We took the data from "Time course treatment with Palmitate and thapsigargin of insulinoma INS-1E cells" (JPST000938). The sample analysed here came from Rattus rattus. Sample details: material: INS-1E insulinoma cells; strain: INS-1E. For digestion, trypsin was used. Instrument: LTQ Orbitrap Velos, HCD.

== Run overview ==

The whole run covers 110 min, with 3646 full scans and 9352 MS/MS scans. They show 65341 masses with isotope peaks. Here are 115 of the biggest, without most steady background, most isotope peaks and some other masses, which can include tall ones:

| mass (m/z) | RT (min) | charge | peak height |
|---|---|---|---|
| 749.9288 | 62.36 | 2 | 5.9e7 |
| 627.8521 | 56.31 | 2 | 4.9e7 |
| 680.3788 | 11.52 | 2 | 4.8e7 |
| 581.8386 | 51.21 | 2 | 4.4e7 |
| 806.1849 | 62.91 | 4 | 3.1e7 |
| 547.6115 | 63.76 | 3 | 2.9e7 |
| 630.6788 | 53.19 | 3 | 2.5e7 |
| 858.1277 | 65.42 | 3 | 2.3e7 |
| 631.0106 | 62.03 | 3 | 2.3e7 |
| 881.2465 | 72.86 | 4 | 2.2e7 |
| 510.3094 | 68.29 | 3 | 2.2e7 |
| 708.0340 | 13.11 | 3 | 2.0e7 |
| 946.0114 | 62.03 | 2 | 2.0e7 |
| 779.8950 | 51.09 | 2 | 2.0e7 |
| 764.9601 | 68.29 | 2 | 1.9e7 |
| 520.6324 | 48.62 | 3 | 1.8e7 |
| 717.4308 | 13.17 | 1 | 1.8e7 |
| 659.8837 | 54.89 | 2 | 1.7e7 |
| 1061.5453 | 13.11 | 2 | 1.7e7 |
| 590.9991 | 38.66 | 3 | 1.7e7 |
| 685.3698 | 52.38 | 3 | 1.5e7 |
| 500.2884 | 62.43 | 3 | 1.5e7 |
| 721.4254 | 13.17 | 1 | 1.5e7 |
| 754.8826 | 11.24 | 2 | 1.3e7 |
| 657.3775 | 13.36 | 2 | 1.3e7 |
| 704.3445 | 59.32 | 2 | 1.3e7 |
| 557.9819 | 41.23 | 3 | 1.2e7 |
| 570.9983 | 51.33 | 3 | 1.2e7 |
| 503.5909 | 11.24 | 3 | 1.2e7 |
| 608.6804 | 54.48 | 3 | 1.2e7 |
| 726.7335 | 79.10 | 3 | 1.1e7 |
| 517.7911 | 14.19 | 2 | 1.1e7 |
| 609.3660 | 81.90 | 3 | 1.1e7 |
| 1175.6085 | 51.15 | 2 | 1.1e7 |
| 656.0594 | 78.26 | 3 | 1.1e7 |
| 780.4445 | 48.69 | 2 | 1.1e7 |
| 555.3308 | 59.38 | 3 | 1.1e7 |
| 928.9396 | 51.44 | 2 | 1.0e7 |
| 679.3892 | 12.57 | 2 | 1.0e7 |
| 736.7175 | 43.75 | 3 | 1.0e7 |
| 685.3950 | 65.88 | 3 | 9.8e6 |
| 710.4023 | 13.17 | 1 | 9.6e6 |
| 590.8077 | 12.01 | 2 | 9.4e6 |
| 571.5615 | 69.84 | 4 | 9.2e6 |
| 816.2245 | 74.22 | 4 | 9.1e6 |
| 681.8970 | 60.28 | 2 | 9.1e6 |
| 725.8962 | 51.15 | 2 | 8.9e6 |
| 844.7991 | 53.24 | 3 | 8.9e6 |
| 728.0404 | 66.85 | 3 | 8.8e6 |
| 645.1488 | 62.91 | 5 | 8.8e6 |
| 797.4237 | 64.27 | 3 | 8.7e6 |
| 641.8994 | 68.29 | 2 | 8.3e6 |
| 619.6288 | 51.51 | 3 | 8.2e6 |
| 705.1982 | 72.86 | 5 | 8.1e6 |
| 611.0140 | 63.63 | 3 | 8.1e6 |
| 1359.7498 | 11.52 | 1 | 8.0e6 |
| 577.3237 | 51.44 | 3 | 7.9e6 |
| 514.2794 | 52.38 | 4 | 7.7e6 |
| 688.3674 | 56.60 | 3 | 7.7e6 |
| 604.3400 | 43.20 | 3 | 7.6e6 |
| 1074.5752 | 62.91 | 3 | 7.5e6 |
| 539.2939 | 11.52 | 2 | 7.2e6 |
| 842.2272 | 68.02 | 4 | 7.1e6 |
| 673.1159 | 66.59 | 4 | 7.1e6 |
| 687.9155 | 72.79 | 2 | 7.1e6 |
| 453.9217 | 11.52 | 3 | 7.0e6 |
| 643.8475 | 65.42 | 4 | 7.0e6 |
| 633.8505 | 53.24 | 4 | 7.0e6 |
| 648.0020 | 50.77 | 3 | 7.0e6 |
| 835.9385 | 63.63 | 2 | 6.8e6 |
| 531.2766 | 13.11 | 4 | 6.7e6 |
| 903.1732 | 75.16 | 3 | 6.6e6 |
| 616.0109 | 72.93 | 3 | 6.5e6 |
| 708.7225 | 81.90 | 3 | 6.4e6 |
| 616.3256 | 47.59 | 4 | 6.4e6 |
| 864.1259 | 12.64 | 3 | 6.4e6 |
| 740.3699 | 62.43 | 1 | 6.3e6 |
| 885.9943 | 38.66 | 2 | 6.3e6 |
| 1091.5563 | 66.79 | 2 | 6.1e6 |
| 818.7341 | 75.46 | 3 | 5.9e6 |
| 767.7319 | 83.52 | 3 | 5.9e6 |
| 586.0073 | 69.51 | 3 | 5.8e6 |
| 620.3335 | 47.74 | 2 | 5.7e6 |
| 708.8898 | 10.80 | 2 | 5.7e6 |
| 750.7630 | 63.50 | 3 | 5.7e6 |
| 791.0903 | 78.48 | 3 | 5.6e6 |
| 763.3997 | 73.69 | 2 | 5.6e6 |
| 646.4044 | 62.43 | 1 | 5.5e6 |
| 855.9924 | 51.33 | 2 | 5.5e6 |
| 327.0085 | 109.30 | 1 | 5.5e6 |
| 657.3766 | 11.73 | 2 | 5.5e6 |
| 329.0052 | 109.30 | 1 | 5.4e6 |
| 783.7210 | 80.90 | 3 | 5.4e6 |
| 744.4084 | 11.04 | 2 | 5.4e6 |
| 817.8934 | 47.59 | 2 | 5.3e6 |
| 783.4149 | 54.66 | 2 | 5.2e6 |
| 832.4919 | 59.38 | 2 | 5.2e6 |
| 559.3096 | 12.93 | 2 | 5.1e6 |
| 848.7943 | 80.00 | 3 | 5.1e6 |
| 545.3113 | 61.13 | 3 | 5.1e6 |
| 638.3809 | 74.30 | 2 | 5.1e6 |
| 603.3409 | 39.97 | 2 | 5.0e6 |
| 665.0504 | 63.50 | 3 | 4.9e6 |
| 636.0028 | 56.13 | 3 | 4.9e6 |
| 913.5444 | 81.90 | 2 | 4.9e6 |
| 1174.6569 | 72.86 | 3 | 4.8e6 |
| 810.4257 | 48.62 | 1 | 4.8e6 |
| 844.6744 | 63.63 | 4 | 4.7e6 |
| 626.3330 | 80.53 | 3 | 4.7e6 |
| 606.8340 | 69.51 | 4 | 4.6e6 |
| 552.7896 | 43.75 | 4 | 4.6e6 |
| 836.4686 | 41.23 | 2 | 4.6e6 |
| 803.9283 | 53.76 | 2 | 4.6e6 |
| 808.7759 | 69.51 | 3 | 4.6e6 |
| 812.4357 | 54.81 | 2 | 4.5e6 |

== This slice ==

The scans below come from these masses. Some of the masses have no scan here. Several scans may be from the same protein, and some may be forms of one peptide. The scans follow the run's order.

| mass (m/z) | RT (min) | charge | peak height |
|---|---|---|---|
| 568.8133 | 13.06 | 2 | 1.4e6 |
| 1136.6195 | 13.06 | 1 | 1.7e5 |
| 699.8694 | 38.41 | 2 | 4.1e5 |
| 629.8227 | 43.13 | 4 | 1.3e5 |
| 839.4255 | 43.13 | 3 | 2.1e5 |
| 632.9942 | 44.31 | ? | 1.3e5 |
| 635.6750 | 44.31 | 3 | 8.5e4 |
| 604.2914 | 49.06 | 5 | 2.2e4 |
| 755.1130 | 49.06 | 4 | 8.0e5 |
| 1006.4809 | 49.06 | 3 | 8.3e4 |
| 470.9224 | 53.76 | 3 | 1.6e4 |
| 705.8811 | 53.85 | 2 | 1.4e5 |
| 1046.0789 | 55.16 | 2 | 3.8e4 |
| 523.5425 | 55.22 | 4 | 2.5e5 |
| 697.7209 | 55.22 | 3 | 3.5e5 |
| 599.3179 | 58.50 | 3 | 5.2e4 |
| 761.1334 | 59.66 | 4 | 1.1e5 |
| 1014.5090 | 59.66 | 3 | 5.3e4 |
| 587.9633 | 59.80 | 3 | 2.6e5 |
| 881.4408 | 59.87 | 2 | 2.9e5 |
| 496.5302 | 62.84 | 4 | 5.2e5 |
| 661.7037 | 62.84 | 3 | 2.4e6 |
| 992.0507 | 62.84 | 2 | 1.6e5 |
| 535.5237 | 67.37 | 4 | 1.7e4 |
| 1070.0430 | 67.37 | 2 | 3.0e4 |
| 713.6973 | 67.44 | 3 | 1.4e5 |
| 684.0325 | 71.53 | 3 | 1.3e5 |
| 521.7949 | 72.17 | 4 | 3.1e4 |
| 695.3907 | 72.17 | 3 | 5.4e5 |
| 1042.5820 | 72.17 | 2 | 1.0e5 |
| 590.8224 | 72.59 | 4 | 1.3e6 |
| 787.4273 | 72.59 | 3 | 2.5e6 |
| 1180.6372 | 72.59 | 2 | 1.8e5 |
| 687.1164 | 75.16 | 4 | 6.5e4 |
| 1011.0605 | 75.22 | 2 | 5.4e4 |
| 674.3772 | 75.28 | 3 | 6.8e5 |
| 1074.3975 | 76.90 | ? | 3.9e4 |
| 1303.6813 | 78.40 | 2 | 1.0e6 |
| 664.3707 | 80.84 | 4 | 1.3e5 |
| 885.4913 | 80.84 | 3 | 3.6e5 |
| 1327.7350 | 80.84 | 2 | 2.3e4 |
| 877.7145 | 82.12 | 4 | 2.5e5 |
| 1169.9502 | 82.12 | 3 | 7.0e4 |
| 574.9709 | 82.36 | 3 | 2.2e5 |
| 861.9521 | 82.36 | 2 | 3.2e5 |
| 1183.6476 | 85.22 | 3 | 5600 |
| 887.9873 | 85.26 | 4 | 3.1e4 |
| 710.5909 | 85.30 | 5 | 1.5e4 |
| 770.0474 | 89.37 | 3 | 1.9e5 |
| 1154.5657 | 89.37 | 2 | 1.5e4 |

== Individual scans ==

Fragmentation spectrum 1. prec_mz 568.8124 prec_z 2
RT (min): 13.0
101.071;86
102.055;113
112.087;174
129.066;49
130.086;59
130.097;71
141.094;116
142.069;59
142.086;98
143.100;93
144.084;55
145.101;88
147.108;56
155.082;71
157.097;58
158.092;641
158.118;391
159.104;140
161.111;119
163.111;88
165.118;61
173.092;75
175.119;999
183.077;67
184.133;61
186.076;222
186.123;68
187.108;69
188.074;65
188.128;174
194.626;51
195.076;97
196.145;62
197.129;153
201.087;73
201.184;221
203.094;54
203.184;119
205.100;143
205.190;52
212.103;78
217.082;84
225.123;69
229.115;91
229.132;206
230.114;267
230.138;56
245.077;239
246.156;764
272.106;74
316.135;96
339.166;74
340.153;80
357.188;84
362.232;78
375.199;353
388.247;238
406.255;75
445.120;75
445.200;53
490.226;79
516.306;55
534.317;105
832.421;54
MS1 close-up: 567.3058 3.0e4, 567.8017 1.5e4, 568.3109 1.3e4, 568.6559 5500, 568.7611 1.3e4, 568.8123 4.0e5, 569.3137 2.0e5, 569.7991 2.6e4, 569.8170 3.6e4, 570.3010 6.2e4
Call: (itraq8)-TQLDEAR (99%)
Fragment ions: 175.119 y1 | 246.156 y2 | 375.199 y3 | 490.226 y4 | 534.317 b2 | 158.092 y1-17 | 229.132 y2-17 | 357.188 y3-18 | 516.306 b2-18 | 101.071 imm Q | 102.055 imm E | 112.087 imm R-17 | 230.138 y2-17+i

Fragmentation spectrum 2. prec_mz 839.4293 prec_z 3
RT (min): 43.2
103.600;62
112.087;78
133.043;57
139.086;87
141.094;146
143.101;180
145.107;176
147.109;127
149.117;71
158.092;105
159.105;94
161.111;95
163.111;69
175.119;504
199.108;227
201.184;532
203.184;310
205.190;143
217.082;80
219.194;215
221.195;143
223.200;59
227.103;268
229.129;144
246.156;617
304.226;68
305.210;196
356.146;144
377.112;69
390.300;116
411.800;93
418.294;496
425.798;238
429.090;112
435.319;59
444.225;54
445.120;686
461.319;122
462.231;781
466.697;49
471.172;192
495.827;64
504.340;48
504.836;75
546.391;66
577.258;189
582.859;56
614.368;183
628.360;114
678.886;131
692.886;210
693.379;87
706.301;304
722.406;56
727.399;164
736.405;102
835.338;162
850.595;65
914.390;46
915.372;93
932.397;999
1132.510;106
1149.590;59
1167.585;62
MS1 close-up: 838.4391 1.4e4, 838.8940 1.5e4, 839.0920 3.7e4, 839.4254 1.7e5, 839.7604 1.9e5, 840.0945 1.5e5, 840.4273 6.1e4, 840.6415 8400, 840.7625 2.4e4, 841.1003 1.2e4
Call: (itraq8)-LK(itraq8)ASSC(cam)ESIPEEDSEAR (99%)
Fragment ions: 175.119 y1 | 246.156 y2 | 462.231 y4 | 577.258 y5 | 706.301 y6 | 835.338 y7 | 932.397 y8 | 466.697 y8^2 | 1132.510 y10 | 418.294 b1 | 850.595 b2 | 425.798 b2^2 | 461.319 b3^2 | 504.836 b4^2 | 628.360 b6^2 | 692.886 b7^2 | 736.405 b8^2 | 158.092 y1-17 | 229.129 y2-17 | 444.225 y4-18 | 914.390 y8-18 | 915.372 y8-17 | 495.827 b4-18^2 | 727.399 b8-18^2 | 390.300 a1 | 199.108 int(PE-28) | 217.082 int(ES) | 227.103 int(PE) | 356.146 int(PEE) | 377.112 int(SC(cam)E) | 471.172 int(PEED) | 504.340 int(K(itraq8)A) | 112.087 imm R-17 | 133.043 imm C(cam) | 305.210 cleaved tag | 693.379 b7^2+i

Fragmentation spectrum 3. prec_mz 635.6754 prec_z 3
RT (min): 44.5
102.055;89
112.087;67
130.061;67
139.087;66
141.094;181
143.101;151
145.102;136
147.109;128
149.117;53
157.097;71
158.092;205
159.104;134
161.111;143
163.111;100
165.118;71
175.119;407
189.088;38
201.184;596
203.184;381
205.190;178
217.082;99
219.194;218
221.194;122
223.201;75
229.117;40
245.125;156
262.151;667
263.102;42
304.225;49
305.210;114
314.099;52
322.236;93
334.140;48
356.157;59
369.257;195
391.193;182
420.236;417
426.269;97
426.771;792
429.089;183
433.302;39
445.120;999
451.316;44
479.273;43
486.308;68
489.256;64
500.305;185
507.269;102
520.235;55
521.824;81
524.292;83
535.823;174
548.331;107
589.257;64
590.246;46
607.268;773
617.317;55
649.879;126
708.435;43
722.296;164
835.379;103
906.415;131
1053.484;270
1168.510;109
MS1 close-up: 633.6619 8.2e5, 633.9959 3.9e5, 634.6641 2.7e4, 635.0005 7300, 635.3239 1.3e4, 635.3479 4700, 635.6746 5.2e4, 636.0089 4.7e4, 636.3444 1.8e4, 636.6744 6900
Call: (itraq8)-K(itraq8)DFALDSEESR (99%)
Fragment ions: 175.119 y1 | 262.151 y2 | 391.193 y3 | 520.235 y4 | 607.268 y5 | 722.296 y6 | 835.379 y7 | 906.415 y8 | 1053.484 y9 | 1168.510 y10 | 369.257 b1^2 | 426.771 b2^2 | 500.305 b3^2 | 535.823 b4^2 | 649.879 b6^2 | 158.092 y1-17 | 245.125 y2-17 | 589.257 y5-18 | 590.246 y5-17 | 189.088 int(SE-28) | 217.082 int(SE) | 229.117 int(LD) | 263.102 int(DF) | 334.140 int(DFA) | 102.055 imm E | 112.087 imm R-17 | 305.210 cleaved tag

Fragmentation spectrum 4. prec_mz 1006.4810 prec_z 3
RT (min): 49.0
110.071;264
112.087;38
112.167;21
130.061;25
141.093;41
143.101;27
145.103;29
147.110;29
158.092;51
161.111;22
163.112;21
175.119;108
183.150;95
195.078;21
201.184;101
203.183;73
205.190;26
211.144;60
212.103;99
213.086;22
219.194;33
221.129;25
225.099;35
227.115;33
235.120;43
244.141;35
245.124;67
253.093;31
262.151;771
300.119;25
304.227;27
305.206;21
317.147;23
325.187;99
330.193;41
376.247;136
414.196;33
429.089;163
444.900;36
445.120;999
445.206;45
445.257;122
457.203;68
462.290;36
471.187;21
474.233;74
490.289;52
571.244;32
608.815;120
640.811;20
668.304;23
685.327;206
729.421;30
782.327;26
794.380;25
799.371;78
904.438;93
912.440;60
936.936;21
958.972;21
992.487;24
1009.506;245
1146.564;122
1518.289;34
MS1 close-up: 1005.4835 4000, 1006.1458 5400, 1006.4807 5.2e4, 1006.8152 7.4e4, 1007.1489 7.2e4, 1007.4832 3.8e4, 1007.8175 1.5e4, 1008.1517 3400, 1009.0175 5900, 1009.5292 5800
Call: (itraq8)-ANM(ox)GVSREDVTFEDHPLNPNPDSR (90%)
Fragment ions: 175.119 y1 | 262.151 y2 | 474.233 y4 | 685.327 y6 | 799.371 y7 | 1009.506 y9 | 1146.564 y10 | 794.380 y21^3 | 376.247 b1 | 490.289 b2 | 640.811 b9^2 | 158.092 y1-17 | 244.141 y2-18 | 245.124 y2-17 | 457.203 y4-17 | 571.244 y5-17 | 668.304 y6-17 | 992.487 y9-17 | 729.421 b5-64 | 183.150 int(PL-28) | 211.144 int(PL) | 212.103 int(NP) | 213.086 int(PD) | 225.099 int(DH-28) | 235.120 int(HP) | 253.093 int(DH) | 300.119 int(PDS) | 325.187 int(PLN) | 110.071 imm H | 112.087 imm R-17

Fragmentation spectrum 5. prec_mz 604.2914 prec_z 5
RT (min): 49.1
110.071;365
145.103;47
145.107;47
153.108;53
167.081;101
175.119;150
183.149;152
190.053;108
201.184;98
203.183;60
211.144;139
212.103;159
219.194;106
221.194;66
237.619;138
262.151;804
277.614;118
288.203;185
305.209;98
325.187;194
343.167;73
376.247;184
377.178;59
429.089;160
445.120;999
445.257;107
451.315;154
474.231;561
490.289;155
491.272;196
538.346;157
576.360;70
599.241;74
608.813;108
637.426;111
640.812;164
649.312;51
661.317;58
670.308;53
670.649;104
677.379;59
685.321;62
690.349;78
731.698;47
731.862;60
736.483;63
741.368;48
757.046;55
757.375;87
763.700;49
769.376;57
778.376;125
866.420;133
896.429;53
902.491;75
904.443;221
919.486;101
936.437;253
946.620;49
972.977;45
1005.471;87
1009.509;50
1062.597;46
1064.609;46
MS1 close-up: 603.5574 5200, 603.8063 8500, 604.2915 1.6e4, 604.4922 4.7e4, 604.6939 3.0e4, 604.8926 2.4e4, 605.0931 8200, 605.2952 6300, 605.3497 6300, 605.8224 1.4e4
Same neutral mass as scan 4, in a different charge state and at about the same time. The peaks in common include scan 4's b1, b2, b9^2, y1, y2, y4, y6 and y9.
Call: (itraq8)-ANM(ox)GVSREDVTFEDHPLNPNPDSR (99%)
Fragment ions: 175.119 y1 | 262.151 y2 | 377.178 y3 | 474.231 y4 | 237.619 y4^2 | 685.321 y6 | 343.167 y6^2 | 1009.509 y9 | 376.247 b1 | 490.289 b2 | 640.812 b9^2 | 690.349 b10^2 | 936.437 b14^2 | 670.308 b15^3 | 778.376 b18^3 | 731.862 b11-18^2 | 325.187 int(PLN) | 110.071 imm H | 305.209 cleaved tag | 670.649 b15^3+i

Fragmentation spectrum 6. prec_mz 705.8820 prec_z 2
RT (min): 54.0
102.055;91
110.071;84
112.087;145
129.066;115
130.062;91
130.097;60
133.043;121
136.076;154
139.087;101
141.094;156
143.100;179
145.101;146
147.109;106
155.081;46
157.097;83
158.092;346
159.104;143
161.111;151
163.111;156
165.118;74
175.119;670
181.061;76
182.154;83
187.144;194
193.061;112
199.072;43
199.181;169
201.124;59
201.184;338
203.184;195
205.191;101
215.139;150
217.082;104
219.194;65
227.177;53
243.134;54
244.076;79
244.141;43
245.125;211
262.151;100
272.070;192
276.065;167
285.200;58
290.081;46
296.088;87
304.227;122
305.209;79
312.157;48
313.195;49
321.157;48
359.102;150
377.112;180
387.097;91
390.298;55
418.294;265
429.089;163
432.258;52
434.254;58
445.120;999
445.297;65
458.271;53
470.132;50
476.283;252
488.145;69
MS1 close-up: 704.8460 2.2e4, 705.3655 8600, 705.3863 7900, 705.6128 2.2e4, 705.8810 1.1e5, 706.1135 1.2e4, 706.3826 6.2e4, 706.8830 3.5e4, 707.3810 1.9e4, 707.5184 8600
Call: (itraq8)-LIEC(cam)DTLSR (99%)
Fragment ions: 175.119 y1 | 262.151 y2 | 476.283 y4 | 418.294 b1 | 158.092 y1-17 | 244.141 y2-18 | 245.125 y2-17 | 458.271 y4-18 | 390.298 a1 | 359.102 int(C(cam)DT-18) | 377.112 int(C(cam)DT) | 102.055 imm E | 112.087 imm R-17 | 133.043 imm C(cam) | 305.209 cleaved tag

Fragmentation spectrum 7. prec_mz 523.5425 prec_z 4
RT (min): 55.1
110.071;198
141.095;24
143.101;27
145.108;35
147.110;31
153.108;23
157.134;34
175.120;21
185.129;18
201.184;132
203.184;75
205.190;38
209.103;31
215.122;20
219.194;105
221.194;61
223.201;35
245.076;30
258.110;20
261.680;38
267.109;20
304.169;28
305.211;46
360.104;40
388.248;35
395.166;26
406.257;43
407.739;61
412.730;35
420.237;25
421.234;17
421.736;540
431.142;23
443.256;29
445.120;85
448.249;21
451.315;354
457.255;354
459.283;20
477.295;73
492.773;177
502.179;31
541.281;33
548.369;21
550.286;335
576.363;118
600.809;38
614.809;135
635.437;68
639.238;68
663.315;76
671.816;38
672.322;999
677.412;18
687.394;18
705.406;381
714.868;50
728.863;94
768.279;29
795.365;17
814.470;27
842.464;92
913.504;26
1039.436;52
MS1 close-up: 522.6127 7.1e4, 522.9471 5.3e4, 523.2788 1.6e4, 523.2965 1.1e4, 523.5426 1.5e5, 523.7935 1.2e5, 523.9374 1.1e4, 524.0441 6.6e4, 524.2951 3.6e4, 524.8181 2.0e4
Call: (itraq8)-TAVEHAADEDILAK(itraq8) (99%)
Fragment ions: 451.315 y1 | 261.680 y2^2 | 635.437 y3 | 406.257 b1 | 477.295 b2 | 576.363 b3 | 705.406 b4 | 842.464 b5 | 421.736 b5^2 | 913.504 b6 | 457.255 b6^2 | 492.773 b7^2 | 550.286 b8^2 | 614.809 b9^2 | 672.322 b10^2 | 728.863 b11^2 | 459.283 b2-18 | 687.394 b4-18 | 412.730 b5-18^2 | 448.249 b6-18^2 | 541.281 b8-18^2 | 663.315 b10-18^2 | 548.369 a3 | 677.412 a4 | 814.470 a5 | 157.134 int(LA-28) | 185.129 int(LA) | 209.103 int(HA) | 245.076 int(DE) | 258.110 int(AAD) | 267.109 int(EH) | 360.104 int(DED) | 395.166 int(HAAD) | 431.142 int(ADED) | 110.071 imm H | 305.211 cleaved tag

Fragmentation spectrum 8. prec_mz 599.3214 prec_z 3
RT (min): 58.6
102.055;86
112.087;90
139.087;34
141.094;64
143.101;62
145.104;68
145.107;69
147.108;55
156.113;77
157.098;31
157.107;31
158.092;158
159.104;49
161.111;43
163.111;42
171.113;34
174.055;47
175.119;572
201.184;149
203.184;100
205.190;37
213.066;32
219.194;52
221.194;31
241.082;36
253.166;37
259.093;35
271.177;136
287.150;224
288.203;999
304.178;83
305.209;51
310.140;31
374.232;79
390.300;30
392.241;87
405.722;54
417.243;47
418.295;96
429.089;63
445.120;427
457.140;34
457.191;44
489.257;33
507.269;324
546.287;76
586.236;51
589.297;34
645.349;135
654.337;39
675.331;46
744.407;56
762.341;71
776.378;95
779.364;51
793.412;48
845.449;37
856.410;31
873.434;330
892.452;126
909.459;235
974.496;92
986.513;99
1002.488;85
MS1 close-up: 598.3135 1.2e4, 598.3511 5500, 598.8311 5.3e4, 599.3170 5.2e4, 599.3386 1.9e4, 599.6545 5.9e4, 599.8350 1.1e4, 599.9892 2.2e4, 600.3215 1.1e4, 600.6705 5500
Call: (itraq8)-SDFRLPTEEEIR (99%)
Fragment ions: 175.119 y1 | 288.203 y2 | 417.243 y3 | 546.287 y4 | 675.331 y5 | 776.378 y6 | 873.434 y7 | 986.513 y8 | 645.349 y10^2 | 392.241 b1 | 507.269 b2 | 654.337 b3 | 405.722 b4^2 | 157.107 y1-18 | 158.092 y1-17 | 271.177 y2-17 | 856.410 y7-17 | 489.257 b2-18 | 793.412 b4-17 | 241.082 int(EE-18) | 259.093 int(EE) | 304.178 int(FR) | 457.191 int(PTEE) | 586.236 int(PTEEE) | 102.055 imm E | 112.087 imm R-17 | 305.209 cleaved tag

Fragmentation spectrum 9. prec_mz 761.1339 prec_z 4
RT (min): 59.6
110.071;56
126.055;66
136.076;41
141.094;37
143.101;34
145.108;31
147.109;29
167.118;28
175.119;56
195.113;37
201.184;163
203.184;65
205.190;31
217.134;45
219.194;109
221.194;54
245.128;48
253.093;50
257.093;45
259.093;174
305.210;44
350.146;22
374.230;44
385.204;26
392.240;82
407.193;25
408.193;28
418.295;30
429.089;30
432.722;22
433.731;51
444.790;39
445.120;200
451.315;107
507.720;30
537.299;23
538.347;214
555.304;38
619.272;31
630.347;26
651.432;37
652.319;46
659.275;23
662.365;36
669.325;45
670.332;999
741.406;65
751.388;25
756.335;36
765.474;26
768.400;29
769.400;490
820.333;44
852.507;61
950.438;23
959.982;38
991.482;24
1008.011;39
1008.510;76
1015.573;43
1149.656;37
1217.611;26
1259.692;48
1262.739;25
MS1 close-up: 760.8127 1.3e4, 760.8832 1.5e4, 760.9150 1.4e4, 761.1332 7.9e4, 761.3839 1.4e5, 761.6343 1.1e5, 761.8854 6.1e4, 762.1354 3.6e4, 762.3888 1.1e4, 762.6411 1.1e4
Call: (itraq8)-SYDVPPPPM(ox)EPDHPFYSNISK(itraq8) (99%)
Fragment ions: 451.315 y1 | 538.347 y2 | 651.432 y3 | 765.474 y4 | 852.507 y5 | 1015.573 y6 | 1259.692 y8 | 630.347 y8^2 | 991.482 y14^2 | 392.240 b1 | 555.304 b2 | 670.332 b3 | 769.400 b4 | 374.230 y4-18^2 | 537.299 b2-18 | 652.319 b3-18 | 751.388 b4-18 | 741.406 a4 | 167.118 int(PP-28) | 195.113 int(PP) | 217.134 int(PF-28) | 245.128 int(PF) | 253.093 int(DH) | 350.146 int(PDH) | 408.193 int(PFY) | 110.071 imm H | 136.076 imm Y | 305.210 cleaved tag

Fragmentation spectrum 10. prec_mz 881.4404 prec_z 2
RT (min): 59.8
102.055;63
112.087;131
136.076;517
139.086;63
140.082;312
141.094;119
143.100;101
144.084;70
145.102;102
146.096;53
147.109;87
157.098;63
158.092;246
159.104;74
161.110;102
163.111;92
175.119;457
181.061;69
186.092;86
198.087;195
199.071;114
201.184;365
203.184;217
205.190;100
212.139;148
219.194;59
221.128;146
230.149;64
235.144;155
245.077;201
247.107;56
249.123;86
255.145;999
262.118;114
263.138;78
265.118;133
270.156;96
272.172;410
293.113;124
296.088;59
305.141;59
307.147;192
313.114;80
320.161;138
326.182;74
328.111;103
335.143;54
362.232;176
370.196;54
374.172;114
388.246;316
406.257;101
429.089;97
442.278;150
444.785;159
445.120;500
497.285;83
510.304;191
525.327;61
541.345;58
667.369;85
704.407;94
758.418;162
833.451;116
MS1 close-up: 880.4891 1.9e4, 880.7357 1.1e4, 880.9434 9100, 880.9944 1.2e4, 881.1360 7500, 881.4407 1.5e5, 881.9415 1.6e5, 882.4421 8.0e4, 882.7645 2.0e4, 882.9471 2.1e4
Call: (itraq8)-TFNM(ox)DEYVGLPR (99%)
Fragment ions: 175.119 y1 | 272.172 y2 | 442.278 y4 | 541.345 y5 | 704.407 y6 | 833.451 y7 | 406.257 b1 | 667.369 b3 | 158.092 y1-17 | 255.145 y2-17 | 320.161 int(YVG) | 102.055 imm E | 112.087 imm R-17 | 136.076 imm Y

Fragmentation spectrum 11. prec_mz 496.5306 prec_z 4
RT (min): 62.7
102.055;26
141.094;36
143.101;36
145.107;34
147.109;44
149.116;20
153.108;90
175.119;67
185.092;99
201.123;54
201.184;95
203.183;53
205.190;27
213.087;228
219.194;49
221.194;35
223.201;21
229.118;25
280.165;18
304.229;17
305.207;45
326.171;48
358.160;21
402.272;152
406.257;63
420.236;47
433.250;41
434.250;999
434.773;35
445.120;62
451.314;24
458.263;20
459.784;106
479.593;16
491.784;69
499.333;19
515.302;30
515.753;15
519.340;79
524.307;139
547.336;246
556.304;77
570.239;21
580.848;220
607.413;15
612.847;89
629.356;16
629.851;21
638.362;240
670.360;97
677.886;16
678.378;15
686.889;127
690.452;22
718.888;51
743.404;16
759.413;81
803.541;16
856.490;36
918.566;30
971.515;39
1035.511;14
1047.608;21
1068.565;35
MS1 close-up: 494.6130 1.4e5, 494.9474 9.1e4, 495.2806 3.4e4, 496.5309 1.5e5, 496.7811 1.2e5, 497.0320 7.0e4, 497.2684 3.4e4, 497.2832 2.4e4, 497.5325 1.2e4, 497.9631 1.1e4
Call: (itraq8)-ELPDLEDLM(ox)K(itraq8)R (99%)
Fragment ions: 175.119 y1 | 607.413 y2 | 491.784 y5^2 | 556.304 y6^2 | 612.847 y7^2 | 670.360 y8^2 | 718.888 y9^2 | 479.593 y9^3 | 434.250 b1 | 547.336 b2 | 759.413 b4 | 690.452 y3-64 | 803.541 y4-64 | 918.566 y5-64 | 459.784 y5-64^2 | 1047.608 y6-64 | 524.307 y6-64^2 | 580.848 y7-64^2 | 638.362 y8-64^2 | 686.889 y9-64^2 | 406.257 a1 | 519.340 a2 | 185.092 int(PD-28) | 201.123 int(DL-28) | 213.087 int(PD) | 229.118 int(DL) | 326.171 int(LPD) | 358.160 int(DLE) | 570.239 int(PDLED) | 102.055 imm E | 305.207 cleaved tag

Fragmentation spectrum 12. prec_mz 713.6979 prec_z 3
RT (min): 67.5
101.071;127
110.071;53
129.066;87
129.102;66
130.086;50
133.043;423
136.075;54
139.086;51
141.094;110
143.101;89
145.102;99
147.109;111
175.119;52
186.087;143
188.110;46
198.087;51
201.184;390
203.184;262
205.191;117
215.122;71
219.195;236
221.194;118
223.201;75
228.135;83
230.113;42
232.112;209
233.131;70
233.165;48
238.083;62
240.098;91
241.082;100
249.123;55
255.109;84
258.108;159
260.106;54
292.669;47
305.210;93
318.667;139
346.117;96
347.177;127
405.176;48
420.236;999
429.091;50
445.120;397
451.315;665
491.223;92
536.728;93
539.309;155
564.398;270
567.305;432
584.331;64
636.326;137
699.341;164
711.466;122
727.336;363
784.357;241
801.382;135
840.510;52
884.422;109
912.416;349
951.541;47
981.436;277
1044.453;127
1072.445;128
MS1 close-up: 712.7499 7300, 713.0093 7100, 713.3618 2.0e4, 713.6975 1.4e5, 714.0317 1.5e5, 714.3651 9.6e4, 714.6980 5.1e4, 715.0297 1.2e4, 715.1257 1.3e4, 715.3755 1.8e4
Call: (itraq8)-DFC(cam)GQC(cam)VQEFLK(itraq8) (99%)
Fragment ions: 451.315 y1 | 564.398 y2 | 711.466 y3 | 840.510 y4 | 420.236 b1 | 567.305 b2 | 727.336 b3 | 784.357 b4 | 912.416 b5 | 1072.445 b6 | 951.541 y5-17 | 539.309 a2 | 699.341 a3 | 884.422 a5 | 1044.453 a6 | 186.087 int(GQ) | 228.135 int(VQ) | 230.113 int(QE-28) | 232.112 int(C(cam)V-28) | 240.098 int(QE-18) | 258.108 int(QE) | 260.106 int(C(cam)V) | 346.117 int(C(cam)GQ) | 405.176 int(QEF) | 101.071 imm Q | 133.043 imm C(cam) | 305.210 cleaved tag

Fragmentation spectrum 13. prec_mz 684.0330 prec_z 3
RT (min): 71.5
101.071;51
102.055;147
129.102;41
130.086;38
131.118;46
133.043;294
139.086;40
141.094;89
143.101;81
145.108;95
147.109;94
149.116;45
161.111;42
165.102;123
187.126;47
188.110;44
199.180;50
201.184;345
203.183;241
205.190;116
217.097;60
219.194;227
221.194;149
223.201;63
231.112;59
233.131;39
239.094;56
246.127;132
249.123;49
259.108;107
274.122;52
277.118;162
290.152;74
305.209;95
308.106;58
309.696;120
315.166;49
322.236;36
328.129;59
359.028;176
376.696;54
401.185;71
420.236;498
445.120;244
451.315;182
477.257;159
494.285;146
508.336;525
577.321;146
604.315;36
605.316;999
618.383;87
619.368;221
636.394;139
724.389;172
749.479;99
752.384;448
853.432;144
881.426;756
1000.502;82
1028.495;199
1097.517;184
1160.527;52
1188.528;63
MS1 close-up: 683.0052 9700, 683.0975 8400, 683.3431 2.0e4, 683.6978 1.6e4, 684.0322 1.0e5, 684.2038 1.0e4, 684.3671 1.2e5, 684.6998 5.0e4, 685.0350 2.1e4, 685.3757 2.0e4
Call: (itraq8)-DGQFEFC(cam)LLQGK(itraq8) (99%)
Fragment ions: 451.315 y1 | 508.336 y2 | 636.394 y3 | 749.479 y4 | 420.236 b1 | 477.257 b2 | 605.316 b3 | 752.384 b4 | 881.426 b5 | 1028.495 b6 | 1188.528 b7 | 618.383 y3-18 | 619.368 y3-17 | 577.321 a3 | 724.389 a4 | 853.432 a5 | 1000.502 a6 | 1160.527 a7 | 246.127 int(C(cam)L-28) | 249.123 int(FE-28) | 259.108 int(FE-18) | 274.122 int(C(cam)L) | 277.118 int(FE) | 308.106 int(FC(cam)) | 101.071 imm Q | 102.055 imm E | 133.043 imm C(cam) | 305.209 cleaved tag

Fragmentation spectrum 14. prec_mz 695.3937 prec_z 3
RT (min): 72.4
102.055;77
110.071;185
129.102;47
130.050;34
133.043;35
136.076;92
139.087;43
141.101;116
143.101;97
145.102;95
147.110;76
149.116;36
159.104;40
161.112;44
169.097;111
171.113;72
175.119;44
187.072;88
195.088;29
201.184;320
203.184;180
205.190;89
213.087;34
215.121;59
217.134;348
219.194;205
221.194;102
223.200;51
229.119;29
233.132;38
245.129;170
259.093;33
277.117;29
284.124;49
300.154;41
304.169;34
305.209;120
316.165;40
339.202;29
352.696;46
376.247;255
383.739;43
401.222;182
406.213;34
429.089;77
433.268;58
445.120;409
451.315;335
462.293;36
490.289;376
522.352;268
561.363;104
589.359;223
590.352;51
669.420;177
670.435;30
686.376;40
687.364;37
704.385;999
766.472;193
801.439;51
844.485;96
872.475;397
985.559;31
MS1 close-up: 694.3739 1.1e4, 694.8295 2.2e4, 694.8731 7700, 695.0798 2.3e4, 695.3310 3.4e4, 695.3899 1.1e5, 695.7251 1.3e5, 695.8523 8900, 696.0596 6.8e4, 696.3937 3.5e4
Call: (itraq8)-ANVDPALGEFPFAK(itraq8) (99%)
Fragment ions: 451.315 y1 | 522.352 y2 | 669.420 y3 | 766.472 y4 | 383.739 y4^2 | 376.247 b1 | 490.289 b2 | 589.359 b3 | 704.385 b4 | 801.439 b5 | 872.475 b6 | 985.559 b7 | 686.376 b4-18 | 687.364 b4-17 | 462.293 a2 | 561.363 a3 | 844.485 a6 | 141.101 int(PA-28) | 169.097 int(PA) | 171.113 int(LG) | 187.072 int(GE) | 213.087 int(DP) | 217.134 int(FP-28) | 245.129 int(FP) | 277.117 int(EF) | 284.124 int(DPA) | 300.154 int(LGE) | 316.165 int(PFA) | 339.202 int(PALG) | 102.055 imm E | 305.209 cleaved tag | 590.352 b3+i

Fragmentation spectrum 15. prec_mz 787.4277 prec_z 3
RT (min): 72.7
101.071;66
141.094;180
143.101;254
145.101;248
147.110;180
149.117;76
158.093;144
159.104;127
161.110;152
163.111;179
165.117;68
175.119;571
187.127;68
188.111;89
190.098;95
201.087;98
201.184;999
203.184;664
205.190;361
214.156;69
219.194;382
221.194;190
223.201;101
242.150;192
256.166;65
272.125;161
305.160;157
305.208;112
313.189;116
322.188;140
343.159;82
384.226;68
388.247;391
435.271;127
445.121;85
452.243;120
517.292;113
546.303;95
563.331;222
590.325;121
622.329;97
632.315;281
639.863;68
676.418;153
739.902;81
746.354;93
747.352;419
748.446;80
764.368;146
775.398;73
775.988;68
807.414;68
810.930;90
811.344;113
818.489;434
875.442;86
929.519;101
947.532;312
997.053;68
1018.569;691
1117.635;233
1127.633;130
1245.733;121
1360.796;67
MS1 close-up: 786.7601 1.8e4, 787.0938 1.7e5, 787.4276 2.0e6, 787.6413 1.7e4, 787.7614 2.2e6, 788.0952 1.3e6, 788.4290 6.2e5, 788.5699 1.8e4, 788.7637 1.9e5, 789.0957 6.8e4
Call: (itraq8)-M(ox)EDDK(itraq8)VAEAAIQIFR (99%)
Fragment ions: 175.119 y1 | 322.188 y2 | 435.271 y3 | 563.331 y4 | 676.418 y5 | 818.489 y7 | 947.532 y8 | 1018.569 y9 | 1117.635 y10 | 452.243 b1 | 811.344 b4 | 622.329 b5^2 | 807.414 b9^2 | 158.093 y1-17 | 305.160 y2-17 | 546.303 y4-17 | 929.519 y8-18 | 517.292 b2-64 | 632.315 b3-64 | 747.352 b4-64 | 256.166 int(AAI) | 272.125 int(AEA) | 313.189 int(AIQ) | 343.159 int(AEAA) | 384.226 int(AAIQ) | 101.071 imm Q | 305.208 cleaved tag

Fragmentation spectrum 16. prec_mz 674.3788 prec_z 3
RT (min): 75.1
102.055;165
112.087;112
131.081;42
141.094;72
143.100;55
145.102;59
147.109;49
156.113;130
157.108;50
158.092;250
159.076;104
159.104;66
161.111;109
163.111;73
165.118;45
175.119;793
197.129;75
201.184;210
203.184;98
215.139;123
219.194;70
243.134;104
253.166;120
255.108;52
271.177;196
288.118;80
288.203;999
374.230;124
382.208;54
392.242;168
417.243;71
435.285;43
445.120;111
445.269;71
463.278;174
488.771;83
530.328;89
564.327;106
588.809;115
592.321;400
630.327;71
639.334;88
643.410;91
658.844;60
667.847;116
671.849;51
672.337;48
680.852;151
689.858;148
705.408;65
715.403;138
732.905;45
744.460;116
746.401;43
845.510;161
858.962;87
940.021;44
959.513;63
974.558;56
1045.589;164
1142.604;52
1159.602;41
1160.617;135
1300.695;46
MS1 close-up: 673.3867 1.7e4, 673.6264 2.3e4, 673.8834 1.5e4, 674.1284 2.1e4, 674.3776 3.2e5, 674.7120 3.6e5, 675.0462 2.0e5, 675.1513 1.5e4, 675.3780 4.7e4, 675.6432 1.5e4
Call: (itraq8)-SAEIRDAETTLLELR (99%)
Fragment ions: 175.119 y1 | 288.203 y2 | 417.243 y3 | 530.328 y4 | 643.410 y5 | 744.460 y6 | 845.510 y7 | 974.558 y8 | 1045.589 y9 | 1160.617 y10 | 715.403 y12^2 | 392.242 b1 | 463.278 b2 | 592.321 b3 | 705.408 b4 | 488.771 b6^2 | 588.809 b8^2 | 639.334 b9^2 | 689.858 b10^2 | 746.401 b11^2 | 157.108 y1-18 | 158.092 y1-17 | 271.177 y2-17 | 1142.604 y10-18 | 445.269 b2-18 | 959.513 b6-17 | 1159.602 b8-17 | 630.327 b9-18^2 | 680.852 b10-18^2 | 858.962 b13-17^2 | 435.285 a2 | 564.327 a3 | 197.129 int(TL-18) | 215.139 int(TL) | 243.134 int(EI) | 102.055 imm E | 112.087 imm R-17

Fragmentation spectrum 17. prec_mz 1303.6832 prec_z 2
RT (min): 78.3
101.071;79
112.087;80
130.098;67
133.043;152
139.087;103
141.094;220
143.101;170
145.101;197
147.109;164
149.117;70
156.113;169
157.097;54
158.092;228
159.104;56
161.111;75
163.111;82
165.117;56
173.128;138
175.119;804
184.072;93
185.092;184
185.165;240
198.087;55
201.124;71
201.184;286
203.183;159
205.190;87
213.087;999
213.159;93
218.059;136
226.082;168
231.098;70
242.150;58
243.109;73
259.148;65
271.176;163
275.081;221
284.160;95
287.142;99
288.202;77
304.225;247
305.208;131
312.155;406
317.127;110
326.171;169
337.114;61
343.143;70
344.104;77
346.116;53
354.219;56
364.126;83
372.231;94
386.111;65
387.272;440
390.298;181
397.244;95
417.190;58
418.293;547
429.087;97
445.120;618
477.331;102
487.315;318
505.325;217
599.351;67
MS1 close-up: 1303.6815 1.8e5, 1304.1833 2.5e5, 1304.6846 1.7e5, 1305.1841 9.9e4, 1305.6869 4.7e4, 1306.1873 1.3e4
Call: no reliable match

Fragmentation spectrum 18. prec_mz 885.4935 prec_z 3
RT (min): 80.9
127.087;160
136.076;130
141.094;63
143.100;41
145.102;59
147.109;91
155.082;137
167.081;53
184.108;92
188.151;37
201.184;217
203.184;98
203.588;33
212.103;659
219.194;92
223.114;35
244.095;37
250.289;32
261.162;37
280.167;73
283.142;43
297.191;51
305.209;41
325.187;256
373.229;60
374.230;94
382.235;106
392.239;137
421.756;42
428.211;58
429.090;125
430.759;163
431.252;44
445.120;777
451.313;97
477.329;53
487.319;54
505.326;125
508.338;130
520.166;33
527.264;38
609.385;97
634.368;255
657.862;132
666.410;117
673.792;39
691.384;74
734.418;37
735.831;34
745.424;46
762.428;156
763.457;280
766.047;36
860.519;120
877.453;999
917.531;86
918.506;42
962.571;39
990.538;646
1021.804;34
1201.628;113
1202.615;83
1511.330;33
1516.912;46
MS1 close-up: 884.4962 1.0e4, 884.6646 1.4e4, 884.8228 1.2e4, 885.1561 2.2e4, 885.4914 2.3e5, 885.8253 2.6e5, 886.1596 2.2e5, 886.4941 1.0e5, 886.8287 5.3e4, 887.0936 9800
Call: (itraq8)-SLEGADLPNLLFYGPPGTGK(itraq8) (99%)
Fragment ions: 451.313 y1 | 508.338 y2 | 609.385 y3 | 666.410 y4 | 763.457 y5 | 382.235 y5^2 | 860.519 y6 | 430.759 y6^2 | 917.531 y7 | 392.239 b1 | 505.326 b2 | 634.368 b3 | 691.384 b4 | 762.428 b5 | 877.453 b6 | 990.538 b7 | 1201.628 b9 | 373.229 y5-18^2 | 421.756 y6-18^2 | 487.319 b2-18 | 477.329 a2 | 127.087 int(GP-28) | 155.082 int(GP) | 184.108 int(PN-28) | 212.103 int(PN) | 244.095 int(GAD) | 261.162 int(LF) | 325.187 int(LPN) | 136.076 imm Y | 305.209 cleaved tag | 1202.615 b9+i

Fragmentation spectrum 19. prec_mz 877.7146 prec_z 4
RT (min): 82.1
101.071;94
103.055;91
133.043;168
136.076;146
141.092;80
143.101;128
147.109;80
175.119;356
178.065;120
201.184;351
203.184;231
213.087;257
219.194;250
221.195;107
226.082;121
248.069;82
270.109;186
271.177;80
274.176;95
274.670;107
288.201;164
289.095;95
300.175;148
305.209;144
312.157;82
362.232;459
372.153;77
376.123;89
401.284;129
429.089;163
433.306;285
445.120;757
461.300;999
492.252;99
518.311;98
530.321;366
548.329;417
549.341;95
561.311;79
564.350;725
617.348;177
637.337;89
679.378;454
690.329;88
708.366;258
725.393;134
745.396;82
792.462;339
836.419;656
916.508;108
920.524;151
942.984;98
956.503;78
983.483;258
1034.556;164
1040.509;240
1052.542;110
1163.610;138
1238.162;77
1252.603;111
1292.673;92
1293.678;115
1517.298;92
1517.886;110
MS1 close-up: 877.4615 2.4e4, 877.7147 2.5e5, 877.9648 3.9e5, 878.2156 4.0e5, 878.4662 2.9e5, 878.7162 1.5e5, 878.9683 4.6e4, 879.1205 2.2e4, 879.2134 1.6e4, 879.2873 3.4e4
Call: (itraq8)-GVSC(cam)QFGPDVTK(itraq8)AFLEENQLDYIIR (99%)
Fragment ions: 175.119 y1 | 288.201 y2 | 401.284 y3 | 564.350 y4 | 679.378 y5 | 792.462 y6 | 920.524 y7 | 1034.556 y8 | 1163.610 y9 | 1292.673 y10 | 362.232 b1 | 461.300 b2 | 548.329 b3 | 708.366 b4 | 836.419 b5 | 983.483 b6 | 1040.509 b7 | 1252.603 b9 | 942.984 b12^2 | 271.177 y2-17 | 530.321 b3-18 | 433.306 a2 | 213.087 int(PD) | 248.069 int(SC(cam)) | 270.109 int(GPD) | 289.095 int(C(cam)Q) | 312.157 int(PDV) | 372.153 int(ENQ) | 376.123 int(SC(cam)Q) | 101.071 imm Q | 133.043 imm C(cam) | 136.076 imm Y | 305.209 cleaved tag | 549.341 b3+i | 1293.678 y10+i

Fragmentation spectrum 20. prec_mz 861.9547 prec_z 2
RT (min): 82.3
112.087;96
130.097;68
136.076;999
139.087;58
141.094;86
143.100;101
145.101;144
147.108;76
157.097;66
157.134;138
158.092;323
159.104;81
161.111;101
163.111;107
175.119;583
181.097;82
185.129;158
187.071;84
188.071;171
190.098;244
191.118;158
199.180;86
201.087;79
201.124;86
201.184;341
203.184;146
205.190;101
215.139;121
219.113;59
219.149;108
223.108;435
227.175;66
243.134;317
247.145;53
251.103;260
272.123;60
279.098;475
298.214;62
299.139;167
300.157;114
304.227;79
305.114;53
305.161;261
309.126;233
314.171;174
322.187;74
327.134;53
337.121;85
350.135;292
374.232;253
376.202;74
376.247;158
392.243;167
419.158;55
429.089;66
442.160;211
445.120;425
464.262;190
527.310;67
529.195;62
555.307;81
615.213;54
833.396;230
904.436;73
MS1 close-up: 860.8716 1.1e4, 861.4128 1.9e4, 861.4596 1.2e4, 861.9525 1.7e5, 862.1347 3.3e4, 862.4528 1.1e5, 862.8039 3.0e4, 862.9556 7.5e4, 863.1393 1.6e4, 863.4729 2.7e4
Call: (itraq8)-SYYDAILEAAFR (99%)
Fragment ions: 175.119 y1 | 322.187 y2 | 464.262 y4 | 392.243 b1 | 555.307 b2 | 833.396 b4 | 904.436 b5 | 158.092 y1-17 | 305.161 y2-17 | 376.202 y3-17 | 527.310 a2 | 272.123 int(EAA) | 298.214 int(AIL) | 300.157 int(DAI) | 314.171 int(LEA) | 350.135 int(YDA) | 442.160 int(YYD) | 112.087 imm R-17 | 136.076 imm Y

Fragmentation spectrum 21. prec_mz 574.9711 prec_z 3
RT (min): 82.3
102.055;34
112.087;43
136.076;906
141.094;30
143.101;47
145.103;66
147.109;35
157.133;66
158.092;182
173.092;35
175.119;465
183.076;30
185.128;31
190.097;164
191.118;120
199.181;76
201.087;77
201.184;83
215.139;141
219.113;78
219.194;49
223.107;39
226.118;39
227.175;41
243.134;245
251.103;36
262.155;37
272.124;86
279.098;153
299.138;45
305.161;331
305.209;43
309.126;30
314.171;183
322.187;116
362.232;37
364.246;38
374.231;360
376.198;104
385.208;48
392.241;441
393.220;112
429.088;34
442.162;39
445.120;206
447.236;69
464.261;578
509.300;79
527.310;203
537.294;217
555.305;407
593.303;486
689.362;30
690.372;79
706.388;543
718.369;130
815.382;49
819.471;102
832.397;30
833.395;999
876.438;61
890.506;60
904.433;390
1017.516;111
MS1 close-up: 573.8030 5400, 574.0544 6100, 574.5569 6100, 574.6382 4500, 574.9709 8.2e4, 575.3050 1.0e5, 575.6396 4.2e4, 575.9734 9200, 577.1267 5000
The same neutral mass as scan 20, at another charge and at about the same time. Recurring here: scan 20's b1, b2, b4, b5, y1, y2 and y4.
Call: (itraq8)-SYYDAILEAAFR (99%)
Fragment ions: 175.119 y1 | 322.187 y2 | 393.220 y3 | 464.261 y4 | 593.303 y5 | 706.388 y6 | 819.471 y7 | 890.506 y8 | 392.241 b1 | 555.305 b2 | 718.369 b3 | 833.395 b4 | 904.433 b5 | 1017.516 b6 | 158.092 y1-17 | 305.161 y2-17 | 376.198 y3-17 | 447.236 y4-17 | 689.362 y6-17 | 537.294 b2-18 | 815.382 b4-18 | 364.246 a1 | 527.310 a2 | 690.372 a3 | 876.438 a5 | 157.133 int(AI-28) | 173.092 int(EA-28) | 183.076 int(EA-18) | 185.128 int(AI) | 191.118 int(AF-28) | 199.181 int(IL-28) | 201.087 int(EA) | 215.139 int(LE-28) | 219.113 int(AF) | 227.175 int(IL) | 243.134 int(LE) | 251.103 int(YD-28) | 272.124 int(EAA) | 279.098 int(YD) | 314.171 int(LEA) | 385.208 int(LEAA) | 442.162 int(YYD) | 102.055 imm E | 112.087 imm R-17 | 136.076 imm Y | 305.209 cleaved tag

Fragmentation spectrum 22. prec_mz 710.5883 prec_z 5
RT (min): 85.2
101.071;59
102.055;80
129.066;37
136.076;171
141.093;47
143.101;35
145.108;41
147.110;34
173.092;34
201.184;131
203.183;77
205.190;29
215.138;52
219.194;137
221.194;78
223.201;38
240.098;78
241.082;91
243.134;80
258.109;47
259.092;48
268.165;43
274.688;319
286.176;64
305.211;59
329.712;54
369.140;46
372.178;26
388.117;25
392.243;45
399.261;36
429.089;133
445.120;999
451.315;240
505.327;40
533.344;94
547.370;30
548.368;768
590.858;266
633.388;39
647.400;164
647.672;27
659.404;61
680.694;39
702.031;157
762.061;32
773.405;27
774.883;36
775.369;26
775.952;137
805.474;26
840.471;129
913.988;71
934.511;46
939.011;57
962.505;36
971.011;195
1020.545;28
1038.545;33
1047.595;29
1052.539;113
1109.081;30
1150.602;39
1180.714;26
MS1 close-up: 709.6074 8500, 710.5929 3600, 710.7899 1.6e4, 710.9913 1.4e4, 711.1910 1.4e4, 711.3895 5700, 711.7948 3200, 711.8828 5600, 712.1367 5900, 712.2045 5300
Call: (itraq8)-SLQK(itraq8)DLQEEM(ox)NYITAIIEEQPK(itraq8) (99%)
Fragment ions: 451.315 y1 | 548.368 y2 | 274.688 y2^2 | 805.474 y4 | 934.511 y5 | 1047.595 y6 | 392.243 b1 | 505.327 b2 | 633.388 b3 | 533.344 b4^2 | 1180.714 b5 | 590.858 b5^2 | 647.400 b6^2 | 775.952 b8^2 | 840.471 b9^2 | 913.988 b10^2 | 971.011 b11^2 | 1052.539 b12^2 | 1109.081 b13^2 | 659.404 y3-17 | 962.505 b11-17^2 | 1150.602 b14-18^2 | 173.092 int(TA) | 215.138 int(IT) | 240.098 int(QE-18) | 241.082 int(EE-18) | 243.134 int(IE) | 258.109 int(QE) | 259.092 int(EE) | 268.165 int(ITA-18) | 286.176 int(ITA) | 372.178 int(IEE) | 399.261 int(ITAI) | 101.071 imm Q | 102.055 imm E | 136.076 imm Y | 305.211 cleaved tag

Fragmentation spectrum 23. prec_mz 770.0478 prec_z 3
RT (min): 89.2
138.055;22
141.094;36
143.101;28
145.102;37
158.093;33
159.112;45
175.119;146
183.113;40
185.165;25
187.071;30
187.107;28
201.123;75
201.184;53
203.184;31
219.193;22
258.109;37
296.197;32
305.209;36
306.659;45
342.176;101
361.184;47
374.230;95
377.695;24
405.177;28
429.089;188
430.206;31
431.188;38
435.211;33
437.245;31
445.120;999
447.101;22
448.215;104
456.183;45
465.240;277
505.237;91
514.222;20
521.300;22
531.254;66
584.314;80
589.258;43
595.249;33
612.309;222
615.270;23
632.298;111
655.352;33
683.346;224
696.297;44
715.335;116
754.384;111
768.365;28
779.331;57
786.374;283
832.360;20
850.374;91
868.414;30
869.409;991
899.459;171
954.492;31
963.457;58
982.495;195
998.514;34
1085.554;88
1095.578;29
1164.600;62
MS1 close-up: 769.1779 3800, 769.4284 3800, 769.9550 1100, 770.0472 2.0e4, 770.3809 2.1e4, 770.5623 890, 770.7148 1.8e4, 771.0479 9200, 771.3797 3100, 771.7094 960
Call: (itraq8)-C(cam)FAADIISVLAM(ox)TM(ox)SGER (99%)
Fragment ions: 175.119 y1 | 361.184 y3 | 448.215 y4 | 595.249 y5 | 696.297 y6 | 465.240 b1 | 612.309 b2 | 683.346 b3 | 754.384 b4 | 869.409 b5 | 982.495 b6 | 1095.578 b7 | 158.093 y1-17 | 430.206 y4-18 | 431.188 y4-17 | 531.254 y5-64 | 632.298 y6-64 | 779.331 y7-64 | 850.374 y8-64 | 963.457 y9-64 | 1164.600 b8-18 | 437.245 a1 | 584.314 a2 | 655.352 a3 | 954.492 a6 | 159.112 int(SV-28) | 183.113 int(IS-18) | 187.071 int(AD) | 187.107 int(SV) | 201.123 int(IS) | 258.109 int(AAD) | 405.177 int(FAAD) | 305.209 cleaved tag

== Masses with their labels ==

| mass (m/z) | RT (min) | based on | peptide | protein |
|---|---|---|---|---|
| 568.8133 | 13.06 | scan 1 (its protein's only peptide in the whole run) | (itraq8)-TQLDEAR | Rnf40 (rests on one peptide) |
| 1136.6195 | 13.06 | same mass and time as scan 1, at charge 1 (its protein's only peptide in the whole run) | (itraq8)-TQLDEAR | Rnf40 (rests on one peptide) |
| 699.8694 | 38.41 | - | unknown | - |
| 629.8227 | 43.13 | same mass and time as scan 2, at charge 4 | (itraq8)-LK(itraq8)ASSC(cam)ESIPEEDSEAR | Sphkap |
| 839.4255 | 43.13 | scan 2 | (itraq8)-LK(itraq8)ASSC(cam)ESIPEEDSEAR | Sphkap |
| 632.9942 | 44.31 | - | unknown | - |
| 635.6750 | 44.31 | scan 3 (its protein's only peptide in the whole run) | (itraq8)-K(itraq8)DFALDSEESR | Cnot1 (rests on one peptide) |
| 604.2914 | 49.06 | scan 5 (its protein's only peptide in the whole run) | (itraq8)-ANM(ox)GVSREDVTFEDHPLNPNPDSR | Tbc1d13 (rests on one peptide) |
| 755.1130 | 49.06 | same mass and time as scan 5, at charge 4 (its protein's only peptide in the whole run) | (itraq8)-ANM(ox)GVSREDVTFEDHPLNPNPDSR | Tbc1d13 (rests on one peptide) |
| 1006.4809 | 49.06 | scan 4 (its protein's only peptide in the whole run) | (itraq8)-ANM(ox)GVSREDVTFEDHPLNPNPDSR | Tbc1d13 (rests on one peptide) |
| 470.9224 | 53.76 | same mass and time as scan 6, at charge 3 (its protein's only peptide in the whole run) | (itraq8)-LIEC(cam)DTLSR | Arhgap21 (rests on one peptide) |
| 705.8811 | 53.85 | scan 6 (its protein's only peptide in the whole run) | (itraq8)-LIEC(cam)DTLSR | Arhgap21 (rests on one peptide) |
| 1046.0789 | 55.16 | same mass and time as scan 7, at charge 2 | (itraq8)-TAVEHAADEDILAK(itraq8) | Lrba |
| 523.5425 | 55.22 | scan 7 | (itraq8)-TAVEHAADEDILAK(itraq8) | Lrba |
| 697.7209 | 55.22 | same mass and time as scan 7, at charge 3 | (itraq8)-TAVEHAADEDILAK(itraq8) | Lrba |
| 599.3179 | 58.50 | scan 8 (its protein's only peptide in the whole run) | (itraq8)-SDFRLPTEEEIR | Taf1 (rests on one peptide) |
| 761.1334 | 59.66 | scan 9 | (itraq8)-SYDVPPPPM(ox)EPDHPFYSNISK(itraq8) | Pgam1 |
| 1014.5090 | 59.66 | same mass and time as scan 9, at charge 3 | (itraq8)-SYDVPPPPM(ox)EPDHPFYSNISK(itraq8) | Pgam1 |
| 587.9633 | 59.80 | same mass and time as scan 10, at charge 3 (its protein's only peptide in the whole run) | (itraq8)-TFNM(ox)DEYVGLPR | Gnpda1 (rests on one peptide) |
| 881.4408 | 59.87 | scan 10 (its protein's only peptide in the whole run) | (itraq8)-TFNM(ox)DEYVGLPR | Gnpda1 (rests on one peptide) |
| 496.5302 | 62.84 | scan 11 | (itraq8)-ELPDLEDLM(ox)K(itraq8)R | Glod4 |
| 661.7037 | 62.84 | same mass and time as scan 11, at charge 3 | (itraq8)-ELPDLEDLM(ox)K(itraq8)R | Glod4 |
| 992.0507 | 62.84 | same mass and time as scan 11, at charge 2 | (itraq8)-ELPDLEDLM(ox)K(itraq8)R | Glod4 |
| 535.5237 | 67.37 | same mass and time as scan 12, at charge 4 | (itraq8)-DFC(cam)GQC(cam)VQEFLK(itraq8) | Prkdc |
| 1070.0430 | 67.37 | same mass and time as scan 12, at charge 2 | (itraq8)-DFC(cam)GQC(cam)VQEFLK(itraq8) | Prkdc |
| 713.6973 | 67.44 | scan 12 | (itraq8)-DFC(cam)GQC(cam)VQEFLK(itraq8) | Prkdc |
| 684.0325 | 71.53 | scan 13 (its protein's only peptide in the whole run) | (itraq8)-DGQFEFC(cam)LLQGK(itraq8) | Gsdme (rests on one peptide) |
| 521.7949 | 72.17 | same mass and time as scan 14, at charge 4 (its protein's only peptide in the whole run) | (itraq8)-ANVDPALGEFPFAK(itraq8) | Zcchc9 (rests on one peptide) |
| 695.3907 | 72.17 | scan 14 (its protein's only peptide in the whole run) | (itraq8)-ANVDPALGEFPFAK(itraq8) | Zcchc9 (rests on one peptide) |
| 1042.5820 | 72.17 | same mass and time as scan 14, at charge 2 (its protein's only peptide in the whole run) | (itraq8)-ANVDPALGEFPFAK(itraq8) | Zcchc9 (rests on one peptide) |
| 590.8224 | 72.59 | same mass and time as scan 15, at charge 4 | (itraq8)-M(ox)EDDK(itraq8)VAEAAIQIFR | Pds5a |
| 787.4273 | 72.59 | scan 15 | (itraq8)-M(ox)EDDK(itraq8)VAEAAIQIFR | Pds5a |
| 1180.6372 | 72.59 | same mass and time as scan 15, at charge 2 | (itraq8)-M(ox)EDDK(itraq8)VAEAAIQIFR | Pds5a |
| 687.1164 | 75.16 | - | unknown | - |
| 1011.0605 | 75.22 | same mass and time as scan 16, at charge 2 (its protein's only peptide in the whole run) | (itraq8)-SAEIRDAETTLLELR | Krt18 (or a close relative) (rests on one peptide) |
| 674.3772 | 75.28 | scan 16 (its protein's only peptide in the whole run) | (itraq8)-SAEIRDAETTLLELR | Krt18 (or a close relative) (rests on one peptide) |
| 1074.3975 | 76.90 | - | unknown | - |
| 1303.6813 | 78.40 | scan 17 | unknown | - |
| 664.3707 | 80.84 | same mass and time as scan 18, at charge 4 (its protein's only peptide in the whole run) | (itraq8)-SLEGADLPNLLFYGPPGTGK(itraq8) | Rfc4 (rests on one peptide) |
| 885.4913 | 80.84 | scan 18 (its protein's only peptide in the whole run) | (itraq8)-SLEGADLPNLLFYGPPGTGK(itraq8) | Rfc4 (rests on one peptide) |
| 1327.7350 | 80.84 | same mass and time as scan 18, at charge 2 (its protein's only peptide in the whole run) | (itraq8)-SLEGADLPNLLFYGPPGTGK(itraq8) | Rfc4 (rests on one peptide) |
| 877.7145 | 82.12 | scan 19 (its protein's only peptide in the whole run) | (itraq8)-GVSC(cam)QFGPDVTK(itraq8)AFLEENQLDYIIR | Ppp5c (rests on one peptide) |
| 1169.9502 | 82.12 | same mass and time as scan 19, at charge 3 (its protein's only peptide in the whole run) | (itraq8)-GVSC(cam)QFGPDVTK(itraq8)AFLEENQLDYIIR | Ppp5c (rests on one peptide) |
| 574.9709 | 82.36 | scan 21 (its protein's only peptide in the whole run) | (itraq8)-SYYDAILEAAFR | Uggt1 (rests on one peptide) |
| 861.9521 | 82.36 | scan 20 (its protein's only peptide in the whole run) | (itraq8)-SYYDAILEAAFR | Uggt1 (rests on one peptide) |
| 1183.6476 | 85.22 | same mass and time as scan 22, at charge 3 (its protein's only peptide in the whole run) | (itraq8)-SLQK(itraq8)DLQEEM(ox)NYITAIIEEQPK(itraq8) | Fnta (rests on one peptide) |
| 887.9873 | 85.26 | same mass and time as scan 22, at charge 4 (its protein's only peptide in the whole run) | (itraq8)-SLQK(itraq8)DLQEEM(ox)NYITAIIEEQPK(itraq8) | Fnta (rests on one peptide) |
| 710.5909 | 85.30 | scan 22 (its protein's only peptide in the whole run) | (itraq8)-SLQK(itraq8)DLQEEM(ox)NYITAIIEEQPK(itraq8) | Fnta (rests on one peptide) |
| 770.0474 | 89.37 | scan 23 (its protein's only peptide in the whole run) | (itraq8)-C(cam)FAADIISVLAM(ox)TM(ox)SGER | Psmd2 (rests on one peptide) |
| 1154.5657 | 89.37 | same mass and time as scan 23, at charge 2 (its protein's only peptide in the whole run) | (itraq8)-C(cam)FAADIISVLAM(ox)TM(ox)SGER | Psmd2 (rests on one peptide) |